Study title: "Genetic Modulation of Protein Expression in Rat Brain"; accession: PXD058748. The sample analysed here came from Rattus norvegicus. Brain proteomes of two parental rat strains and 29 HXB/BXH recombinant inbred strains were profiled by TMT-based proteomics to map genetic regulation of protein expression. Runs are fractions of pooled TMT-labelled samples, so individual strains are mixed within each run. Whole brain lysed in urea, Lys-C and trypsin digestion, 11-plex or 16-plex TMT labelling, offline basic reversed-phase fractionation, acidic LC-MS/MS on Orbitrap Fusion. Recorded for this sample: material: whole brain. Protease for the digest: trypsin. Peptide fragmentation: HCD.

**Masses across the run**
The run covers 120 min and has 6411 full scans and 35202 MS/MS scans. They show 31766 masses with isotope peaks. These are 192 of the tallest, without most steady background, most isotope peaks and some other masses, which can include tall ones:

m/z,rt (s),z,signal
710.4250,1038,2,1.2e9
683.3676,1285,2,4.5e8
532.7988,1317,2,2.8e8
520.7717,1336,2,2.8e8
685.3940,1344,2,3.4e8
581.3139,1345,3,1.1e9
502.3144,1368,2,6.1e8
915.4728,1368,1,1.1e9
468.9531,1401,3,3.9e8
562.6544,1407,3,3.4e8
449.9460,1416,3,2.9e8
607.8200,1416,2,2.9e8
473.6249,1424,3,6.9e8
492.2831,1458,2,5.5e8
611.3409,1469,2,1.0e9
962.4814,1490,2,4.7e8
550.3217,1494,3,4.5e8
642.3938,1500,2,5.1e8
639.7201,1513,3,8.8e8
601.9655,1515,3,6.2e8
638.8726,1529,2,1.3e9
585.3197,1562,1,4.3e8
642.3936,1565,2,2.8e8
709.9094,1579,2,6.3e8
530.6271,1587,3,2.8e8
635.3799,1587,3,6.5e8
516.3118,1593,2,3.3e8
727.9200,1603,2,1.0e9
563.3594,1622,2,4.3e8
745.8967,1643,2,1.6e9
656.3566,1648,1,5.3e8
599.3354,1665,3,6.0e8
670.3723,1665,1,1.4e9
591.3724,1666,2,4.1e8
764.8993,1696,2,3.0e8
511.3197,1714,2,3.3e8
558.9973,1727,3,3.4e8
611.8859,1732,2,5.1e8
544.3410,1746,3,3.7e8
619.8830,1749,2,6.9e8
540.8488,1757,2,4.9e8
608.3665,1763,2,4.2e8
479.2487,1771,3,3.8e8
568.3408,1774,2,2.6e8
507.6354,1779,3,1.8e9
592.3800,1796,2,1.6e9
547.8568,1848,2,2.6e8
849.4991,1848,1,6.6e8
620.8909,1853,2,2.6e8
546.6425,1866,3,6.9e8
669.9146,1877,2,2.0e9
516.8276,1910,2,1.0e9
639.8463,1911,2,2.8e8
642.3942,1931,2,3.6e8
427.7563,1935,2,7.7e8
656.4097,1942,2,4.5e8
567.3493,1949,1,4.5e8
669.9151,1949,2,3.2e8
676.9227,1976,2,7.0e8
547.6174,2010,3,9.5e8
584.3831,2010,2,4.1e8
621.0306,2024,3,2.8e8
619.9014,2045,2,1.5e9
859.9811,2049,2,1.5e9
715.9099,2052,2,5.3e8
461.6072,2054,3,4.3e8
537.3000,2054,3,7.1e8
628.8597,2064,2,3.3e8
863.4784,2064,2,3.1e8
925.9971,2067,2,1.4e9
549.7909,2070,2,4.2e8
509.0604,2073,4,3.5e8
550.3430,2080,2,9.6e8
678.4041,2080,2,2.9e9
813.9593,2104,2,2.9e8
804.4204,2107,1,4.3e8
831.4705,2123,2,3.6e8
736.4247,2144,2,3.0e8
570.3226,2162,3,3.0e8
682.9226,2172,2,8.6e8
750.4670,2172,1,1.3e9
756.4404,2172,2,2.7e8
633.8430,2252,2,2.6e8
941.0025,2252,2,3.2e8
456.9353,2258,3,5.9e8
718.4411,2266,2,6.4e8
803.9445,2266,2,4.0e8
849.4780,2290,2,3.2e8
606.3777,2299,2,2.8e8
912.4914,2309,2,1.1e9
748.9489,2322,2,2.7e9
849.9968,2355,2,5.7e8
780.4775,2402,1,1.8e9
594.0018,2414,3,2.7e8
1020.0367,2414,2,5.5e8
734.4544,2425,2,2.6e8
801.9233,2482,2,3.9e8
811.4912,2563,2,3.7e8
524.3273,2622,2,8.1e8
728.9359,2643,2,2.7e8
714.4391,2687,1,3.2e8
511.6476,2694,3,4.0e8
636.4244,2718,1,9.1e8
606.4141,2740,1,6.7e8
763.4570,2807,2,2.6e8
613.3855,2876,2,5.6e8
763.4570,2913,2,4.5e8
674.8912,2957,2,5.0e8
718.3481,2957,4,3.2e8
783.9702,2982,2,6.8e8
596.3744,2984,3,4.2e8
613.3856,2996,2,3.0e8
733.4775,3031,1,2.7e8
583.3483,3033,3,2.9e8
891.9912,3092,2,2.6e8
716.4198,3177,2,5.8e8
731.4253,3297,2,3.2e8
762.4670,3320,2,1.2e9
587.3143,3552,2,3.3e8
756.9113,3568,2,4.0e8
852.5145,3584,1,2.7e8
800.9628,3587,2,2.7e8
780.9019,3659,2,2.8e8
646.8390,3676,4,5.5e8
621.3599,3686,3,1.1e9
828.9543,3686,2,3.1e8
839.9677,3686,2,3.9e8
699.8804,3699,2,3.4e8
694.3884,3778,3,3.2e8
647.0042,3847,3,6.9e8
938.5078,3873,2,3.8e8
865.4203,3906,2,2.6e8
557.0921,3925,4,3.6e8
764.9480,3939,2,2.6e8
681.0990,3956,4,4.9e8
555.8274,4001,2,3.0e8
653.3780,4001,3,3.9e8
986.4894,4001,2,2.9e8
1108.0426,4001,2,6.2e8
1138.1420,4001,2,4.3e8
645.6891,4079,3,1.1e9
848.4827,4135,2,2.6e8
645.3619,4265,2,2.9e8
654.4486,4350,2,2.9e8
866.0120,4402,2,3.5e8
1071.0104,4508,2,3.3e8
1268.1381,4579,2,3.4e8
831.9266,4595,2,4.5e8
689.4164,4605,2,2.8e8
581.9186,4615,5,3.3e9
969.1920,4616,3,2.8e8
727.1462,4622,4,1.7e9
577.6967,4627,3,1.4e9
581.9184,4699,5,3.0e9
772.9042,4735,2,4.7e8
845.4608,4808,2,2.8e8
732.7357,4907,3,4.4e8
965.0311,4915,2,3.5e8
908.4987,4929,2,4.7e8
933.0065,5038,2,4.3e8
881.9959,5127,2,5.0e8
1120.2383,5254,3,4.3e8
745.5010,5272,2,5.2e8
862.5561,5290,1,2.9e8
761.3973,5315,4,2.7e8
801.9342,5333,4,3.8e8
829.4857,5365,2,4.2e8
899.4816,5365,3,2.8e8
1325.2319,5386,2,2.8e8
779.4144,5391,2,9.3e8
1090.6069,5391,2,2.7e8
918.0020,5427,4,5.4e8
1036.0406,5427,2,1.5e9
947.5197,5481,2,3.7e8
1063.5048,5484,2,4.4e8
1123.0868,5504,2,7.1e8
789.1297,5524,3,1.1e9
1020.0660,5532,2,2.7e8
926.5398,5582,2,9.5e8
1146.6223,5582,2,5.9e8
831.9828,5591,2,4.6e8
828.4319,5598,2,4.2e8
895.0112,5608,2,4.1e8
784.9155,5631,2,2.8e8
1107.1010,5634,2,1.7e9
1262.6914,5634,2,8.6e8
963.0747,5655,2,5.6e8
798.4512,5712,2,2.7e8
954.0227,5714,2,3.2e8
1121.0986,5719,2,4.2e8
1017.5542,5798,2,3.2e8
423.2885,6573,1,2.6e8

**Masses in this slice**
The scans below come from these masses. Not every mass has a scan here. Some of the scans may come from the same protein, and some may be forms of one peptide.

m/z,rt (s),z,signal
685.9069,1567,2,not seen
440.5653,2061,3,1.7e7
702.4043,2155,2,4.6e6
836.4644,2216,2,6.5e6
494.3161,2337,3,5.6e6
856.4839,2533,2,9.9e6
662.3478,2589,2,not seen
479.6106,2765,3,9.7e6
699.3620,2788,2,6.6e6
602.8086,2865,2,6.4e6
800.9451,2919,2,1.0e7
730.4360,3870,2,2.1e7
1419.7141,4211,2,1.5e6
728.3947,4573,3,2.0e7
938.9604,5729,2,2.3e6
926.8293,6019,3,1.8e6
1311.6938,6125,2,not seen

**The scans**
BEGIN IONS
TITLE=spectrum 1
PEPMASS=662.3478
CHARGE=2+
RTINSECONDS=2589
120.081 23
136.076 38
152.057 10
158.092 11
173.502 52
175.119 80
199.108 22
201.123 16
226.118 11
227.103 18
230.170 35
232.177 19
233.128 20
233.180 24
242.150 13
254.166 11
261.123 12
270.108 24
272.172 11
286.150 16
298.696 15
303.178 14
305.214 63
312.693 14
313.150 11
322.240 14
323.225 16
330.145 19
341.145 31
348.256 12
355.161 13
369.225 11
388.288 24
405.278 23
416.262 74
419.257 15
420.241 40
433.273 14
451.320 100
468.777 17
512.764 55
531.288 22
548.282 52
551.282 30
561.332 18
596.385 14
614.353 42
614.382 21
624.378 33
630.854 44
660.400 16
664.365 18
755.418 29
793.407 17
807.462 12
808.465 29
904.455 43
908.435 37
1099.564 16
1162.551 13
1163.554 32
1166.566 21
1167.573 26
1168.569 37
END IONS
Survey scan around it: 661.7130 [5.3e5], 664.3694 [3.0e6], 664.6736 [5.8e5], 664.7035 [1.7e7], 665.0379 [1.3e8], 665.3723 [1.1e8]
Call: (tmtpro)-DMIEDIQR [99%]
From: Caspase-9 (Casp9, A0A9K3Y7W8)
Marked peaks:
m/z 158.09: y1-NH3
m/z 175.12: y1
m/z 286.15: y2-NH3
m/z 303.18: y2
m/z 305.21: cleaved tag
m/z 416.26: y3
m/z 420.24: b1
m/z 531.29: y4
m/z 551.28: b2
m/z 664.37: b3
m/z 793.41: b4
m/z 904.46: y7
m/z 908.44: b5

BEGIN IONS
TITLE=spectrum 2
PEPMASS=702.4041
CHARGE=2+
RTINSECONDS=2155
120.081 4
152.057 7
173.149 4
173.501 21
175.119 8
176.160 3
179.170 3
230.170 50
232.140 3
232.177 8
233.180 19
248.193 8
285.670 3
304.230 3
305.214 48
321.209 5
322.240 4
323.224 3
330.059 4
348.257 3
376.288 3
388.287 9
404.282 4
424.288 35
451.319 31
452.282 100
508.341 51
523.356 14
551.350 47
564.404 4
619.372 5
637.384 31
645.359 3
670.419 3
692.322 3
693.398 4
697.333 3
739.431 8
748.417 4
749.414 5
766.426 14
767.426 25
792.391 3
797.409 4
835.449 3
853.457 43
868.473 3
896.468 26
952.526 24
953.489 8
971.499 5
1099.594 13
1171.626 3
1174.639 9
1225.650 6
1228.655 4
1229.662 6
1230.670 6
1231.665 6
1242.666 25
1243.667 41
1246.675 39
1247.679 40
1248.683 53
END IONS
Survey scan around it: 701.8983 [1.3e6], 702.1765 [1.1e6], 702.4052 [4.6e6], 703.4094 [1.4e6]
Call: (tmtpro)-VFDTEGK(tmtpro) [95%]
From: Myosin light chain 10 (Myl10, D3ZCI9)
Marked peaks:
m/z 120.08: Imm-F
m/z 305.21: cleaved tag
m/z 376.29: a1
m/z 404.28: b1
m/z 451.32: y1
m/z 508.34: y2
m/z 523.36: a2
m/z 551.35: b2
m/z 619.37: y3-H2O
m/z 637.38: y3
m/z 693.40: prec-H2O++
m/z 739.43: a4
m/z 749.41: b4-H2O
m/z 767.43: b4
m/z 835.45: y5-H2O
m/z 853.46: y5
m/z 868.47: a5
m/z 896.47: b5
m/z 953.49: b6

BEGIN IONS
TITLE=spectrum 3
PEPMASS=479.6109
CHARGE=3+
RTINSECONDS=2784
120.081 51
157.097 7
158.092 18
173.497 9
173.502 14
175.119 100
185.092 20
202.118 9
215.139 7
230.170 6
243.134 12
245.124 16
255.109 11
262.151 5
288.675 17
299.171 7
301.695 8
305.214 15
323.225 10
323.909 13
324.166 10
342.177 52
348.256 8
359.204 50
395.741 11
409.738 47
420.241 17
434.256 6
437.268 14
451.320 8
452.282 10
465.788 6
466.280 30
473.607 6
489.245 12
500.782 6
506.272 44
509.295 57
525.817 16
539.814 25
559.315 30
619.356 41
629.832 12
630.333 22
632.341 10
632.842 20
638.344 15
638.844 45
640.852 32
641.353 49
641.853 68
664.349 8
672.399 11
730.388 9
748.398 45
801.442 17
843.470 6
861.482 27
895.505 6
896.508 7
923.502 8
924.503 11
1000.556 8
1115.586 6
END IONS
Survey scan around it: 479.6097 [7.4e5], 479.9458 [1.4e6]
Call: (tmtpro)-DRIEIFPSR [99%]
From: V-type proton ATPase subunit D (Atp6v1d, A0A8I6A161)
Marked peaks:
m/z 120.08: Imm-F
m/z 157.10: internal PS-CO
m/z 158.09: y1-NH3
m/z 175.12: y1
m/z 185.09: internal PS
m/z 215.14: internal IE-CO
m/z 243.13: internal IE
m/z 245.12: y2-NH3
m/z 262.15: y2
m/z 288.68: b2++
m/z 305.21: cleaved tag
m/z 342.18: y3-NH3
m/z 359.20: y3
m/z 409.74: b4++
m/z 420.24: b1
m/z 466.28: b5++
m/z 473.61: prec-H2O+++
m/z 489.25: y4-NH3
m/z 500.78: y8-NH3++
m/z 506.27: y4
m/z 509.30: y8++
m/z 539.81: b6++
m/z 559.32: b2-NH3
m/z 619.36: y5
m/z 672.40: b3-NH3
m/z 730.39: y6-H2O
m/z 748.40: y6
m/z 801.44: b4-NH3
m/z 843.47: y7-H2O
m/z 861.48: y7
m/z 1000.56: y8-NH3

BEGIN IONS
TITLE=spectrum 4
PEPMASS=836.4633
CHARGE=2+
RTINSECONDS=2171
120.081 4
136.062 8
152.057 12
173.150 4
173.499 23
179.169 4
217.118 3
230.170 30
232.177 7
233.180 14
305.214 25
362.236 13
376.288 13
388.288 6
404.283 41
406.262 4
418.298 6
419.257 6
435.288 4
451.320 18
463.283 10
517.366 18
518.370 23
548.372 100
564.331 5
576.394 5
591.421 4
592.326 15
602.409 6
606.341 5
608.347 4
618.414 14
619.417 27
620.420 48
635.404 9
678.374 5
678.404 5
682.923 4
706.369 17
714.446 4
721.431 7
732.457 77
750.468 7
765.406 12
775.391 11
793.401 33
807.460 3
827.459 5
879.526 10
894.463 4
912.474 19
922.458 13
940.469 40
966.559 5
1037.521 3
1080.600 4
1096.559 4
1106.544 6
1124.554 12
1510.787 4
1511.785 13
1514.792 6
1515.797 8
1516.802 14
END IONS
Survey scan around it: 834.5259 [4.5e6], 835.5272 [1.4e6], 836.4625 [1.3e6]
Call: (tmtpro)-GTENSFPSPK(tmtpro) [99%]
From: Nuclear distribution protein nudE-like 1 (Ndel1, Q78PB6)
Marked peaks:
m/z 120.08: Imm-F
m/z 305.21: cleaved tag
m/z 362.24: b1
m/z 435.29: a2
m/z 451.32: y1
m/z 463.28: b2
m/z 548.37: y2
m/z 564.33: a3
m/z 592.33: b3
m/z 635.40: y3
m/z 678.37: a4
m/z 706.37: b4
m/z 714.45: y4-H2O
m/z 732.46: y4
m/z 765.41: a5
m/z 775.39: b5-H2O
m/z 793.40: b5
m/z 827.46: prec-H2O++
m/z 879.53: y5
m/z 912.47: a6
m/z 922.46: b6-H2O
m/z 940.47: b6
m/z 966.56: y6
m/z 1037.52: b7
m/z 1080.60: y7
m/z 1096.56: a8
m/z 1106.54: b8-H2O
m/z 1124.55: b8

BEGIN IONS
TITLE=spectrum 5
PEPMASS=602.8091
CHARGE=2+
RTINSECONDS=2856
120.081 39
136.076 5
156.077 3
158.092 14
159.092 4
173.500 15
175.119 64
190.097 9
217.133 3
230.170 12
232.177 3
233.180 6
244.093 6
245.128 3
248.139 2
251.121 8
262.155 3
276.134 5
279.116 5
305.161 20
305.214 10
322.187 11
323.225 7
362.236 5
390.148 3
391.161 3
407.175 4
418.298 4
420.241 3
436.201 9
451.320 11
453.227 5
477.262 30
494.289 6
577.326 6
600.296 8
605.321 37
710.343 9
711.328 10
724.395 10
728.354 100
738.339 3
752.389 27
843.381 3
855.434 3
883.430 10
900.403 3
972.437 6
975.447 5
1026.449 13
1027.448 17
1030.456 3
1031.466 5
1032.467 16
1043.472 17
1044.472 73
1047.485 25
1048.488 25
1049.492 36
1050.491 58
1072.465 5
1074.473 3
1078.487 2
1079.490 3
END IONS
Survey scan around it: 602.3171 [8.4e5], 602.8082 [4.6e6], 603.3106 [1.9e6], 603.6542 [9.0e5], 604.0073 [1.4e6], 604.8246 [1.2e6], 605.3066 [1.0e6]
Call: (tmtpro)-GDQFMFR [99%]
From: Calcium/calmodulin-dependent protein kinase type IV (Camk4, P13234)
Marked peaks:
m/z 120.08: Imm-F
m/z 158.09: y1-NH3
m/z 175.12: y1
m/z 244.09: internal DQ
m/z 248.14: internal QF-CO
m/z 251.12: internal FM-CO
m/z 276.13: internal QF
m/z 279.12: internal FM
m/z 305.16: y2-NH3
m/z 305.21: cleaved tag
m/z 322.19: y2
m/z 362.24: b1
m/z 391.16: internal DQF
m/z 407.18: internal QFM
m/z 436.20: y3-NH3
m/z 453.23: y3
m/z 477.26: b2
m/z 577.33: a3
m/z 600.30: y4
m/z 605.32: b3
m/z 711.33: y5-NH3
m/z 724.40: a4
m/z 728.35: y5
m/z 752.39: b4
m/z 843.38: y6
m/z 855.43: a5
m/z 883.43: b5

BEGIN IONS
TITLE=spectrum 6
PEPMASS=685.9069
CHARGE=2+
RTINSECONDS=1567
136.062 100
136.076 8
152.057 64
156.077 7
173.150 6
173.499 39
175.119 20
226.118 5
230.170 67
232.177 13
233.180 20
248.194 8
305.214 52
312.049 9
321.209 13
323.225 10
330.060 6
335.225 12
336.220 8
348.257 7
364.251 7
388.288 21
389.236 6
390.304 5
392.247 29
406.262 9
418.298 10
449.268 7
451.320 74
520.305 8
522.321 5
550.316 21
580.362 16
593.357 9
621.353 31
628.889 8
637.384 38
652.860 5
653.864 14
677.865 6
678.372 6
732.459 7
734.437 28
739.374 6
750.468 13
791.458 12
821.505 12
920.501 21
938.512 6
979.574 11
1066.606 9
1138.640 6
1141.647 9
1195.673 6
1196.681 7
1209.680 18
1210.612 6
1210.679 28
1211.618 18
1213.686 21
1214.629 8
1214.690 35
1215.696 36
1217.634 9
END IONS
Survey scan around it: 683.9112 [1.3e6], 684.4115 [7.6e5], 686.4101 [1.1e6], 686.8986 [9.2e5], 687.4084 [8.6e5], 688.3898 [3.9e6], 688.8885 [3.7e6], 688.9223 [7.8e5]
Call: (tmtpro)-SQTIGEK(tmtpro) [45%]; or (tmtpro)-SQTIEGK(tmtpro) [5%]
Marked peaks (top candidate):
m/z 305.21: cleaved tag
m/z 364.25: a1
m/z 392.25: b1
m/z 451.32: y1
m/z 520.31: b2
m/z 580.36: y2
m/z 593.36: a3
m/z 621.35: b3
m/z 637.38: y3
m/z 732.46: y4-H2O
m/z 734.44: b4
m/z 750.47: y4
m/z 791.46: b5
m/z 920.50: b6
m/z 979.57: y6

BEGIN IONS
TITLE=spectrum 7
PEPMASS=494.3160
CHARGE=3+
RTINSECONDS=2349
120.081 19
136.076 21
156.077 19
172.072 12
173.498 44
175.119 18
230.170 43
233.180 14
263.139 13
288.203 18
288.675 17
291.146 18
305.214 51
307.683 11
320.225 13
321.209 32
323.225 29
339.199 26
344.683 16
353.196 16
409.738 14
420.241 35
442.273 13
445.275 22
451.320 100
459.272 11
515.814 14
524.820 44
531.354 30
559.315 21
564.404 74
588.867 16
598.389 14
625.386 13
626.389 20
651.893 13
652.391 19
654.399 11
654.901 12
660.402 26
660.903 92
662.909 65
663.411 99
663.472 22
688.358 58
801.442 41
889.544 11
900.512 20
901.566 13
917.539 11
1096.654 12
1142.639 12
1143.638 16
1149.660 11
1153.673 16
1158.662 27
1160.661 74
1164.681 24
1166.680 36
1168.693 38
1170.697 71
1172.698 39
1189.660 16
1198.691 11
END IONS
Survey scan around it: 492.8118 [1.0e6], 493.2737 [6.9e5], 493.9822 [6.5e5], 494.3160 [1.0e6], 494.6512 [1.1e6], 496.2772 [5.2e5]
Call: (tmtpro)-DRELVLK(tmtpro) [99%]
From: RILP-like protein 1 (Rilpl1, D3ZUQ0)
Marked peaks:
m/z 288.68: b2++
m/z 305.21: cleaved tag
m/z 344.68: b3-NH3++
m/z 353.20: b3++
m/z 409.74: b4++
m/z 420.24: b1
m/z 451.32: y1
m/z 459.27: b5++
m/z 515.81: b6++
m/z 531.35: y6++
m/z 559.32: b2-NH3
m/z 564.40: y2
m/z 663.47: y3
m/z 688.36: b3-NH3
m/z 801.44: b4-NH3
m/z 889.54: a5
m/z 900.51: b5-NH3
m/z 917.54: b5

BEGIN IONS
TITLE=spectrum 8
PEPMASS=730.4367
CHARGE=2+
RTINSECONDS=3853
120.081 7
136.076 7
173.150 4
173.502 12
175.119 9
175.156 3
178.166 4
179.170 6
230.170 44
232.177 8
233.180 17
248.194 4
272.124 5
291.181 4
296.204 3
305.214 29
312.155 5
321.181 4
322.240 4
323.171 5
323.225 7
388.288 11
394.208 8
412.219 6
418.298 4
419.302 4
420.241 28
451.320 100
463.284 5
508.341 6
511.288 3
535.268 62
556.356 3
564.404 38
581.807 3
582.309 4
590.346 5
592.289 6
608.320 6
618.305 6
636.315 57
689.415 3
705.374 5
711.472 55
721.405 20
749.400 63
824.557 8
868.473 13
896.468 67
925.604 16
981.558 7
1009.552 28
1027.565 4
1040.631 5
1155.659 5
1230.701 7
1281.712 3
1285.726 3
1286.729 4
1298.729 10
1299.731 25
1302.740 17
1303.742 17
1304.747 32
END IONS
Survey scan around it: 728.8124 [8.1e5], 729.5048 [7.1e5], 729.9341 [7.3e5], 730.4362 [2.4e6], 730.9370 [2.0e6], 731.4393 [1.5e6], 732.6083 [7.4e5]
Call: (tmtpro)-DDTIFIK(tmtpro) [85%]; or (tmtpro)-DDTLFLK(tmtpro) [15%]
From: TNF receptor-associated factor (Traf3, A0A0G2K7X2)
Marked peaks (top candidate):
m/z 120.08: Imm-F
m/z 305.21: cleaved tag
m/z 420.24: b1
m/z 451.32: y1
m/z 535.27: b2
m/z 564.40: y2
m/z 608.32: a3
m/z 618.31: b3-H2O
m/z 636.32: b3
m/z 711.47: y3
m/z 721.41: a4
m/z 749.40: b4
m/z 824.56: y4
m/z 868.47: a5
m/z 896.47: b5
m/z 925.60: y5
m/z 981.56: a6
m/z 1009.55: b6
m/z 1040.63: y6

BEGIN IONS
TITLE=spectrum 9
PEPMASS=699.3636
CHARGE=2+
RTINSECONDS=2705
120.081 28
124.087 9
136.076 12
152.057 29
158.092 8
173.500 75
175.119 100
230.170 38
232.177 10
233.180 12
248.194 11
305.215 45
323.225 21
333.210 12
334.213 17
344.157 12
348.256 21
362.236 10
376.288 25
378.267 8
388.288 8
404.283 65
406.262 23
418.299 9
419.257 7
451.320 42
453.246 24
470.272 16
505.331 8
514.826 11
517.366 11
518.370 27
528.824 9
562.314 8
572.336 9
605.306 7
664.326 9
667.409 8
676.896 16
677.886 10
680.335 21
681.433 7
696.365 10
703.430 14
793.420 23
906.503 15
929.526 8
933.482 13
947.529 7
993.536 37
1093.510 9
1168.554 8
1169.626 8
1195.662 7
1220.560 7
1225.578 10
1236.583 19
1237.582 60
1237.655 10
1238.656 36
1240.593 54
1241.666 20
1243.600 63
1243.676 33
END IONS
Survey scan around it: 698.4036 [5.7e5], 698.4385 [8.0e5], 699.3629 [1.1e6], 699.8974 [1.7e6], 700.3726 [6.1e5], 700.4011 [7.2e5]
Call: (tmtpro)-C(cam)AGSLLMADR [99%]
From: Osteoclastogenesis associated transmembrane protein 1 (Ostm1, Q4QQU9)
Marked peaks:
m/z 158.09: y1-NH3
m/z 175.12: y1
m/z 305.22: cleaved tag
m/z 344.16: y3-NH3
m/z 605.31: y5
m/z 680.34: b4
m/z 793.42: b5
m/z 906.50: b6
m/z 933.48: y9

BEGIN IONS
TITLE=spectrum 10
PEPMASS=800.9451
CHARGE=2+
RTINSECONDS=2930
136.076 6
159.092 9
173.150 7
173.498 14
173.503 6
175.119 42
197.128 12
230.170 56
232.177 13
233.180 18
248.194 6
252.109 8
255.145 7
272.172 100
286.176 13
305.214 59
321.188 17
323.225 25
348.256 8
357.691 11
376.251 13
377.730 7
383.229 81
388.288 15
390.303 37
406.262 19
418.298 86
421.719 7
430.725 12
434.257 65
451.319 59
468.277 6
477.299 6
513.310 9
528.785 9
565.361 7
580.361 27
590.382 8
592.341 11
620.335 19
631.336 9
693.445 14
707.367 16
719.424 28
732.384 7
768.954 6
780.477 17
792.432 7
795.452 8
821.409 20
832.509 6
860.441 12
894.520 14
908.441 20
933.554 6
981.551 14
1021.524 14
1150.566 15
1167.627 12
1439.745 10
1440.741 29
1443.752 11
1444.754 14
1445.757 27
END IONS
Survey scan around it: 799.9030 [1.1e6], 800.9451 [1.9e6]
Call: (tmtpro)-EWSNSLEK(tmtpro) [99%]
From: TNF receptor-associated factor (Traf3, A0A0G2K7X2)
Marked peaks:
m/z 159.09: Imm-W
m/z 305.21: cleaved tag
m/z 406.26: a1
m/z 434.26: b1
m/z 451.32: y1
m/z 580.36: y2
m/z 592.34: a2
m/z 620.34: b2
m/z 693.45: y3
m/z 707.37: b3
m/z 780.48: y4
m/z 792.43: prec-NH3++
m/z 821.41: b4
m/z 894.52: y5
m/z 908.44: b5
m/z 981.55: y6
m/z 1021.52: b6
m/z 1150.57: b7
m/z 1167.63: y7

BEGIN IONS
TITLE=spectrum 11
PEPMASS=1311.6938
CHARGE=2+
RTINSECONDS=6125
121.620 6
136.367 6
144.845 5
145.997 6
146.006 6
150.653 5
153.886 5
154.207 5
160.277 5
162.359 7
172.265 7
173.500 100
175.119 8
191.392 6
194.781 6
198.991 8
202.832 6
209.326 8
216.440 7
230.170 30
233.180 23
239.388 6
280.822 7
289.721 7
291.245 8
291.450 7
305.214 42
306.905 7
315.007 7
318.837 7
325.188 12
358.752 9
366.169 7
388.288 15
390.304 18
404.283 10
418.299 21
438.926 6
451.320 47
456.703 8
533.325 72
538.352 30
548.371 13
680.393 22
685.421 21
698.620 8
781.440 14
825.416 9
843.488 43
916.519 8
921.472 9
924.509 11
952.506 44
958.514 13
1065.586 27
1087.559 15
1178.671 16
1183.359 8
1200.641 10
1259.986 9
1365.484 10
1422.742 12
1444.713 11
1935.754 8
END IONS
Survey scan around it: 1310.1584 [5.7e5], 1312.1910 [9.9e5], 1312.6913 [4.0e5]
Call: (tmtpro)-LDFTGNLIEDIEDGTFSK(tmtpro) [99%]
From: Mimecan (Ogn, A0ABK0M5J2)
Marked peaks:
m/z 305.21: cleaved tag
m/z 390.30: a1
m/z 418.30: b1
m/z 451.32: y1
m/z 533.33: b2
m/z 538.35: y2
m/z 680.39: b3
m/z 685.42: y3
m/z 781.44: b4
m/z 843.49: y5
m/z 921.47: y14++
m/z 924.51: a6
m/z 952.51: b6
m/z 958.51: y6
m/z 1065.59: b7
m/z 1087.56: y7
m/z 1178.67: b8
m/z 1200.64: y8
m/z 1422.74: b10
m/z 1444.71: y10

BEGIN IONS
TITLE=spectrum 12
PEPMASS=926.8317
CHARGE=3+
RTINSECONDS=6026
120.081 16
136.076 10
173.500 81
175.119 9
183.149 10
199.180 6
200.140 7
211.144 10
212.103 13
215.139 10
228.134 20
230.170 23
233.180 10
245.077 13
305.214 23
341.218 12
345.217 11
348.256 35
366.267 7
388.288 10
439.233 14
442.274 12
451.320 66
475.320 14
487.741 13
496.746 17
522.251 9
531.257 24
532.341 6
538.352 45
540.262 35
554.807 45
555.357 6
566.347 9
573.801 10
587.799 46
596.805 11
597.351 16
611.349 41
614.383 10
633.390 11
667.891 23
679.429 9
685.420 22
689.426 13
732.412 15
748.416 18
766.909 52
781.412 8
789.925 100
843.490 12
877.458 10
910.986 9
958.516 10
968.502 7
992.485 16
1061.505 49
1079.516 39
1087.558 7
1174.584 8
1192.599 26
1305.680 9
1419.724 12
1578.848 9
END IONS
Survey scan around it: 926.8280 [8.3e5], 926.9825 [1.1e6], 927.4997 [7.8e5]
Compared with scan 11, this peptide measures about 156.10 Da heavier. Recurring here: scan 11's y1, y2, y3, y5, y6 and y7. Shifted by that mass: scan 11's b2 to 689.43 (b3 here), b10 to 1578.85 (b11 here).
Call: (tmtpro)-RLDFTGNLIEDIEDGTFSK(tmtpro) [99%]
From: Mimecan (Ogn, A0ABK0M5J2)
Marked peaks:
m/z 120.08: Imm-F
m/z 305.21: cleaved tag
m/z 341.22: internal NLI
m/z 345.22: b3++
m/z 451.32: y1
m/z 538.35: y2
m/z 554.81: b7++
m/z 611.35: b8++
m/z 667.89: b9++
m/z 685.42: y3
m/z 689.43: b3
m/z 732.41: b10++
m/z 781.41: b11-NH3++
m/z 789.93: b11++
m/z 843.49: y5
m/z 910.99: b13++
m/z 958.52: y6
m/z 968.50: b14++
m/z 1087.56: y7
m/z 1578.85: b11

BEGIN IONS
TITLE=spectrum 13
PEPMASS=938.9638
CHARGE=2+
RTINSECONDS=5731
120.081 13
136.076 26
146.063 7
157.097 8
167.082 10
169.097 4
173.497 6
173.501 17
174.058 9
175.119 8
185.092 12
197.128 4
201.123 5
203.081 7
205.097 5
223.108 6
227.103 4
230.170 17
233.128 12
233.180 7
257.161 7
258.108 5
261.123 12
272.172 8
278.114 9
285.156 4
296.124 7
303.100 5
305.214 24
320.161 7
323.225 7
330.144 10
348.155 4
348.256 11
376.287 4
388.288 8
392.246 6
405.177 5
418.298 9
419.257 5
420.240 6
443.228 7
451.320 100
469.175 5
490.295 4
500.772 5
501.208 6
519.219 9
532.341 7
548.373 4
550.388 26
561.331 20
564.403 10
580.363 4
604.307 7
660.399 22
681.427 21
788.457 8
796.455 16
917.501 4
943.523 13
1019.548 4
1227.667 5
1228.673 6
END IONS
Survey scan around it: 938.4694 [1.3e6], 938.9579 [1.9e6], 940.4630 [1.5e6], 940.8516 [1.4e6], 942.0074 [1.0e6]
Call: (ac)-MEPSYGGGLFDMVK(tmtpro) [99%]
From: Auxilin (Dnajc6, A0A8I6AMT9)
Marked peaks:
m/z 120.08: Imm-F
m/z 136.08: Imm-Y
m/z 146.06: a1
m/z 174.06: b1
m/z 278.11: internal YGG
m/z 285.16: internal GGGL
m/z 303.10: b2
m/z 305.21: cleaved tag
m/z 330.14: internal PSY-H2O
m/z 348.16: internal PSY
m/z 405.18: internal PSYG
m/z 451.32: y1
m/z 469.18: b4-H2O
m/z 519.22: internal PSYGGG
m/z 550.39: y2
m/z 681.43: y3
m/z 796.46: y4
m/z 943.52: y5
m/z 1227.67: y9
m/z 1228.67: y9 13C

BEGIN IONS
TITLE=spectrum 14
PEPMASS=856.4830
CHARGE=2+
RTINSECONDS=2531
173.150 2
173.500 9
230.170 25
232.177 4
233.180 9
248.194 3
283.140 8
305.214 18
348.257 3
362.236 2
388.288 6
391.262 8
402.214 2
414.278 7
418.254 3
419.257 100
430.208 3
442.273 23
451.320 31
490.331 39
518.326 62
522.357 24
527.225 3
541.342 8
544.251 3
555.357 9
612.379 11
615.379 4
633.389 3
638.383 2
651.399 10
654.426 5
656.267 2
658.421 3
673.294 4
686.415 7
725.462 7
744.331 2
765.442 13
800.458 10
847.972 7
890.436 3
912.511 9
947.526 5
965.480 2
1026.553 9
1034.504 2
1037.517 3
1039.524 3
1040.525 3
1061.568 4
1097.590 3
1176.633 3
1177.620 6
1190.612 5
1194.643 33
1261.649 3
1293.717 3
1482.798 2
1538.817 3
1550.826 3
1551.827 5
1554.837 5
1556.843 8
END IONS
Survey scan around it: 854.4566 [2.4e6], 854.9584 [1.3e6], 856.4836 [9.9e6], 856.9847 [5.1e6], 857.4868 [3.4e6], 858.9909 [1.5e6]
Call: (tmtpro)-NVPANFNEAK(tmtpro) [99%]
From: Metabotropic glutamate receptor 5 (Grm5, P31424) (or a close relative)
Marked peaks:
m/z 283.14: internal PAN
m/z 305.21: cleaved tag
m/z 391.26: a1
m/z 419.26: b1
m/z 430.21: internal PANF
m/z 451.32: y1
m/z 490.33: a2
m/z 518.33: b2
m/z 522.36: y2
m/z 544.25: internal PANFN
m/z 615.38: b3
m/z 633.39: y3-H2O
m/z 651.40: y3
m/z 658.42: a4
m/z 673.29: internal PANFNE
m/z 686.42: b4
m/z 765.44: y4
m/z 800.46: b5
m/z 847.97: prec-NH3++
m/z 912.51: y5
m/z 947.53: b6
m/z 1026.55: y6
m/z 1061.57: b7
m/z 1097.59: y7
m/z 1176.63: y8-H2O
m/z 1177.62: y8-NH3
m/z 1190.61: b8
m/z 1194.64: y8
m/z 1261.65: b9
m/z 1293.72: y9

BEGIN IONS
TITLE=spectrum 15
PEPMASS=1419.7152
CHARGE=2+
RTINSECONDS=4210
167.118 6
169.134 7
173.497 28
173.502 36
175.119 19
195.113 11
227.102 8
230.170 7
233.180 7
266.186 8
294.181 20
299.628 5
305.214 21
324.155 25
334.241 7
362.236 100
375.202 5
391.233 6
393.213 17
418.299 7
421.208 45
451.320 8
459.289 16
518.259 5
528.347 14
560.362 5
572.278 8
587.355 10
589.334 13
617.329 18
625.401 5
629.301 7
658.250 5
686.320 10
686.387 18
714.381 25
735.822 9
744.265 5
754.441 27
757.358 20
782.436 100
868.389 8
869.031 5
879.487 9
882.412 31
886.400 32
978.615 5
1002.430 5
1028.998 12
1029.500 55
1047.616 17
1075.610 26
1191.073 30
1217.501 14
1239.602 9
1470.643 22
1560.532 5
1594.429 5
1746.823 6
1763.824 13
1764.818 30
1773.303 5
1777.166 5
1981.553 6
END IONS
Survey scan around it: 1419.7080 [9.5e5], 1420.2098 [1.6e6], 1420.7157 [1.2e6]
Call: (tmtpro)-GPPPEPPVPPVPGVSEDEAGGPGGADR [99%]
From: Adhesion G protein-coupled receptor L1 (Adgrl1, O88917)
Marked peaks:
m/z 167.12: internal PP-CO
m/z 175.12: y1
m/z 195.11: internal PP
m/z 227.10: internal PE
m/z 294.18: internal PPV
m/z 305.21: cleaved tag
m/z 324.16: internal PPE
m/z 334.24: a1
m/z 362.24: b1
m/z 391.23: internal PPVP
m/z 421.21: internal PPPE
m/z 459.29: b2
m/z 518.26: internal PPPEP
m/z 528.35: a3
m/z 572.28: y6
m/z 587.36: internal PPVPPV
m/z 617.33: internal PPEPPV
m/z 629.30: y7
m/z 686.32: y8
m/z 735.82: y16++
m/z 754.44: a5
m/z 757.36: y9
m/z 782.44: b5
m/z 868.39: y10-H2O
m/z 879.49: b6
m/z 882.41: y19++
m/z 886.40: y10
m/z 1029.00: y22++
m/z 1047.62: a8
m/z 1075.61: b8
m/z 1217.50: y13
m/z 1470.64: y16
m/z 1763.82: y19

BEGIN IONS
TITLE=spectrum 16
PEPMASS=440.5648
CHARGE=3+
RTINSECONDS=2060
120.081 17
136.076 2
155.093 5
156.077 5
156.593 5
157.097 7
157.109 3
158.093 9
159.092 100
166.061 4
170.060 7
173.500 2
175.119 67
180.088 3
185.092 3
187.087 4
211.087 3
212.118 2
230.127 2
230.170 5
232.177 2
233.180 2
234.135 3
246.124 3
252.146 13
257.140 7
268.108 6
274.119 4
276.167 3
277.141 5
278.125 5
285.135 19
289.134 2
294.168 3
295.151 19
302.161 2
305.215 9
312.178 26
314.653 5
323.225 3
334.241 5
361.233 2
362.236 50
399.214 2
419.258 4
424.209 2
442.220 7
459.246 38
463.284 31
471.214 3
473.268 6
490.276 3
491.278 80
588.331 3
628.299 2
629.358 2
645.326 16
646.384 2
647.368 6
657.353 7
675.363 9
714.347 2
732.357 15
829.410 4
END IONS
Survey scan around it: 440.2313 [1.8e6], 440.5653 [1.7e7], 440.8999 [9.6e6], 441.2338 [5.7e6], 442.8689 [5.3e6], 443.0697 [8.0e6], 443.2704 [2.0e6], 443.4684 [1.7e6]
Call: (tmtpro)-GEPSWFHR [99%]
From: Transgelin-3 (Tagln3, P37805)
Marked peaks:
m/z 120.08: Imm-F
m/z 156.59: y2++
m/z 157.10: internal PS-CO
m/z 157.11: y1-H2O
m/z 158.09: y1-NH3
m/z 159.09: Imm-W
m/z 175.12: y1
m/z 185.09: internal PS
m/z 230.13: y3++
m/z 246.12: internal SW-CO
m/z 257.14: internal FH-CO
m/z 274.12: internal SW
m/z 277.14: y6+++
m/z 285.14: internal FH
m/z 294.17: y2-H2O
m/z 295.15: y2-NH3
m/z 305.22: cleaved tag
m/z 312.18: y2
m/z 314.65: y4-NH3++
m/z 334.24: a1
m/z 362.24: b1
m/z 442.22: y3-NH3
m/z 459.25: y3
m/z 463.28: a2
m/z 471.21: y7-NH3++
m/z 473.27: b2-H2O
m/z 491.28: b2
m/z 588.33: b3
m/z 628.30: y4-NH3
m/z 645.33: y4
m/z 647.37: a4
m/z 657.35: b4-H2O
m/z 675.36: b4
m/z 714.35: y5-H2O
m/z 732.36: y5
m/z 829.41: y6

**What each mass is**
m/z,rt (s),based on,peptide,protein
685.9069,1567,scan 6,(tmtpro)-SQTIGEK(tmtpro) (only a guess),-
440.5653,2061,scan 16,(tmtpro)-GEPSWFHR,Tagln3
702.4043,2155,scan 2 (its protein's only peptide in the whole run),(tmtpro)-VFDTEGK(tmtpro),Myl10 (rests on one peptide)
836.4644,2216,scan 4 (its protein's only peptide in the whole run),(tmtpro)-GTENSFPSPK(tmtpro),Ndel1 (rests on one peptide)
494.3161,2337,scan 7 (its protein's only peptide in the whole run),(tmtpro)-DRELVLK(tmtpro),Rilpl1 (rests on one peptide)
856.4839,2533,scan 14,(tmtpro)-NVPANFNEAK(tmtpro),Grm5 (or a close relative)
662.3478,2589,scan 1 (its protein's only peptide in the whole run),(tmtpro)-DMIEDIQR,Casp9 (rests on one peptide)
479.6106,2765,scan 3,(tmtpro)-DRIEIFPSR,Atp6v1d
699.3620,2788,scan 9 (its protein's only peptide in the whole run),(tmtpro)-C(cam)AGSLLMADR,Ostm1 (rests on one peptide)
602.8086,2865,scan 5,(tmtpro)-GDQFMFR,Camk4
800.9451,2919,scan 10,(tmtpro)-EWSNSLEK(tmtpro),Traf3
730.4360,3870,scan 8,(tmtpro)-DDTIFIK(tmtpro),Traf3
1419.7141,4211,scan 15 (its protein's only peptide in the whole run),(tmtpro)-GPPPEPPVPPVPGVSEDEAGGPGGADR,Adgrl1 (rests on one peptide)
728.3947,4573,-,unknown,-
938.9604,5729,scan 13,(ac)-MEPSYGGGLFDMVK(tmtpro),Dnajc6
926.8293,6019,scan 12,(tmtpro)-RLDFTGNLIEDIEDGTFSK(tmtpro),Ogn
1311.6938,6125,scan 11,(tmtpro)-LDFTGNLIEDIEDGTFSK(tmtpro),Ogn

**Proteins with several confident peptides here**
- Scans 8 and 10: 2 peptides of TNF receptor-associated factor (Traf3, A0A0G2K7X2). These scans cover residues 307-314 and 593-599 of its 610 residues.
- Scans 11 and 12: 2 peptides of Mimecan (Ogn, A0ABK0M5J2). These scans cover residues 253-271 of its 403 residues.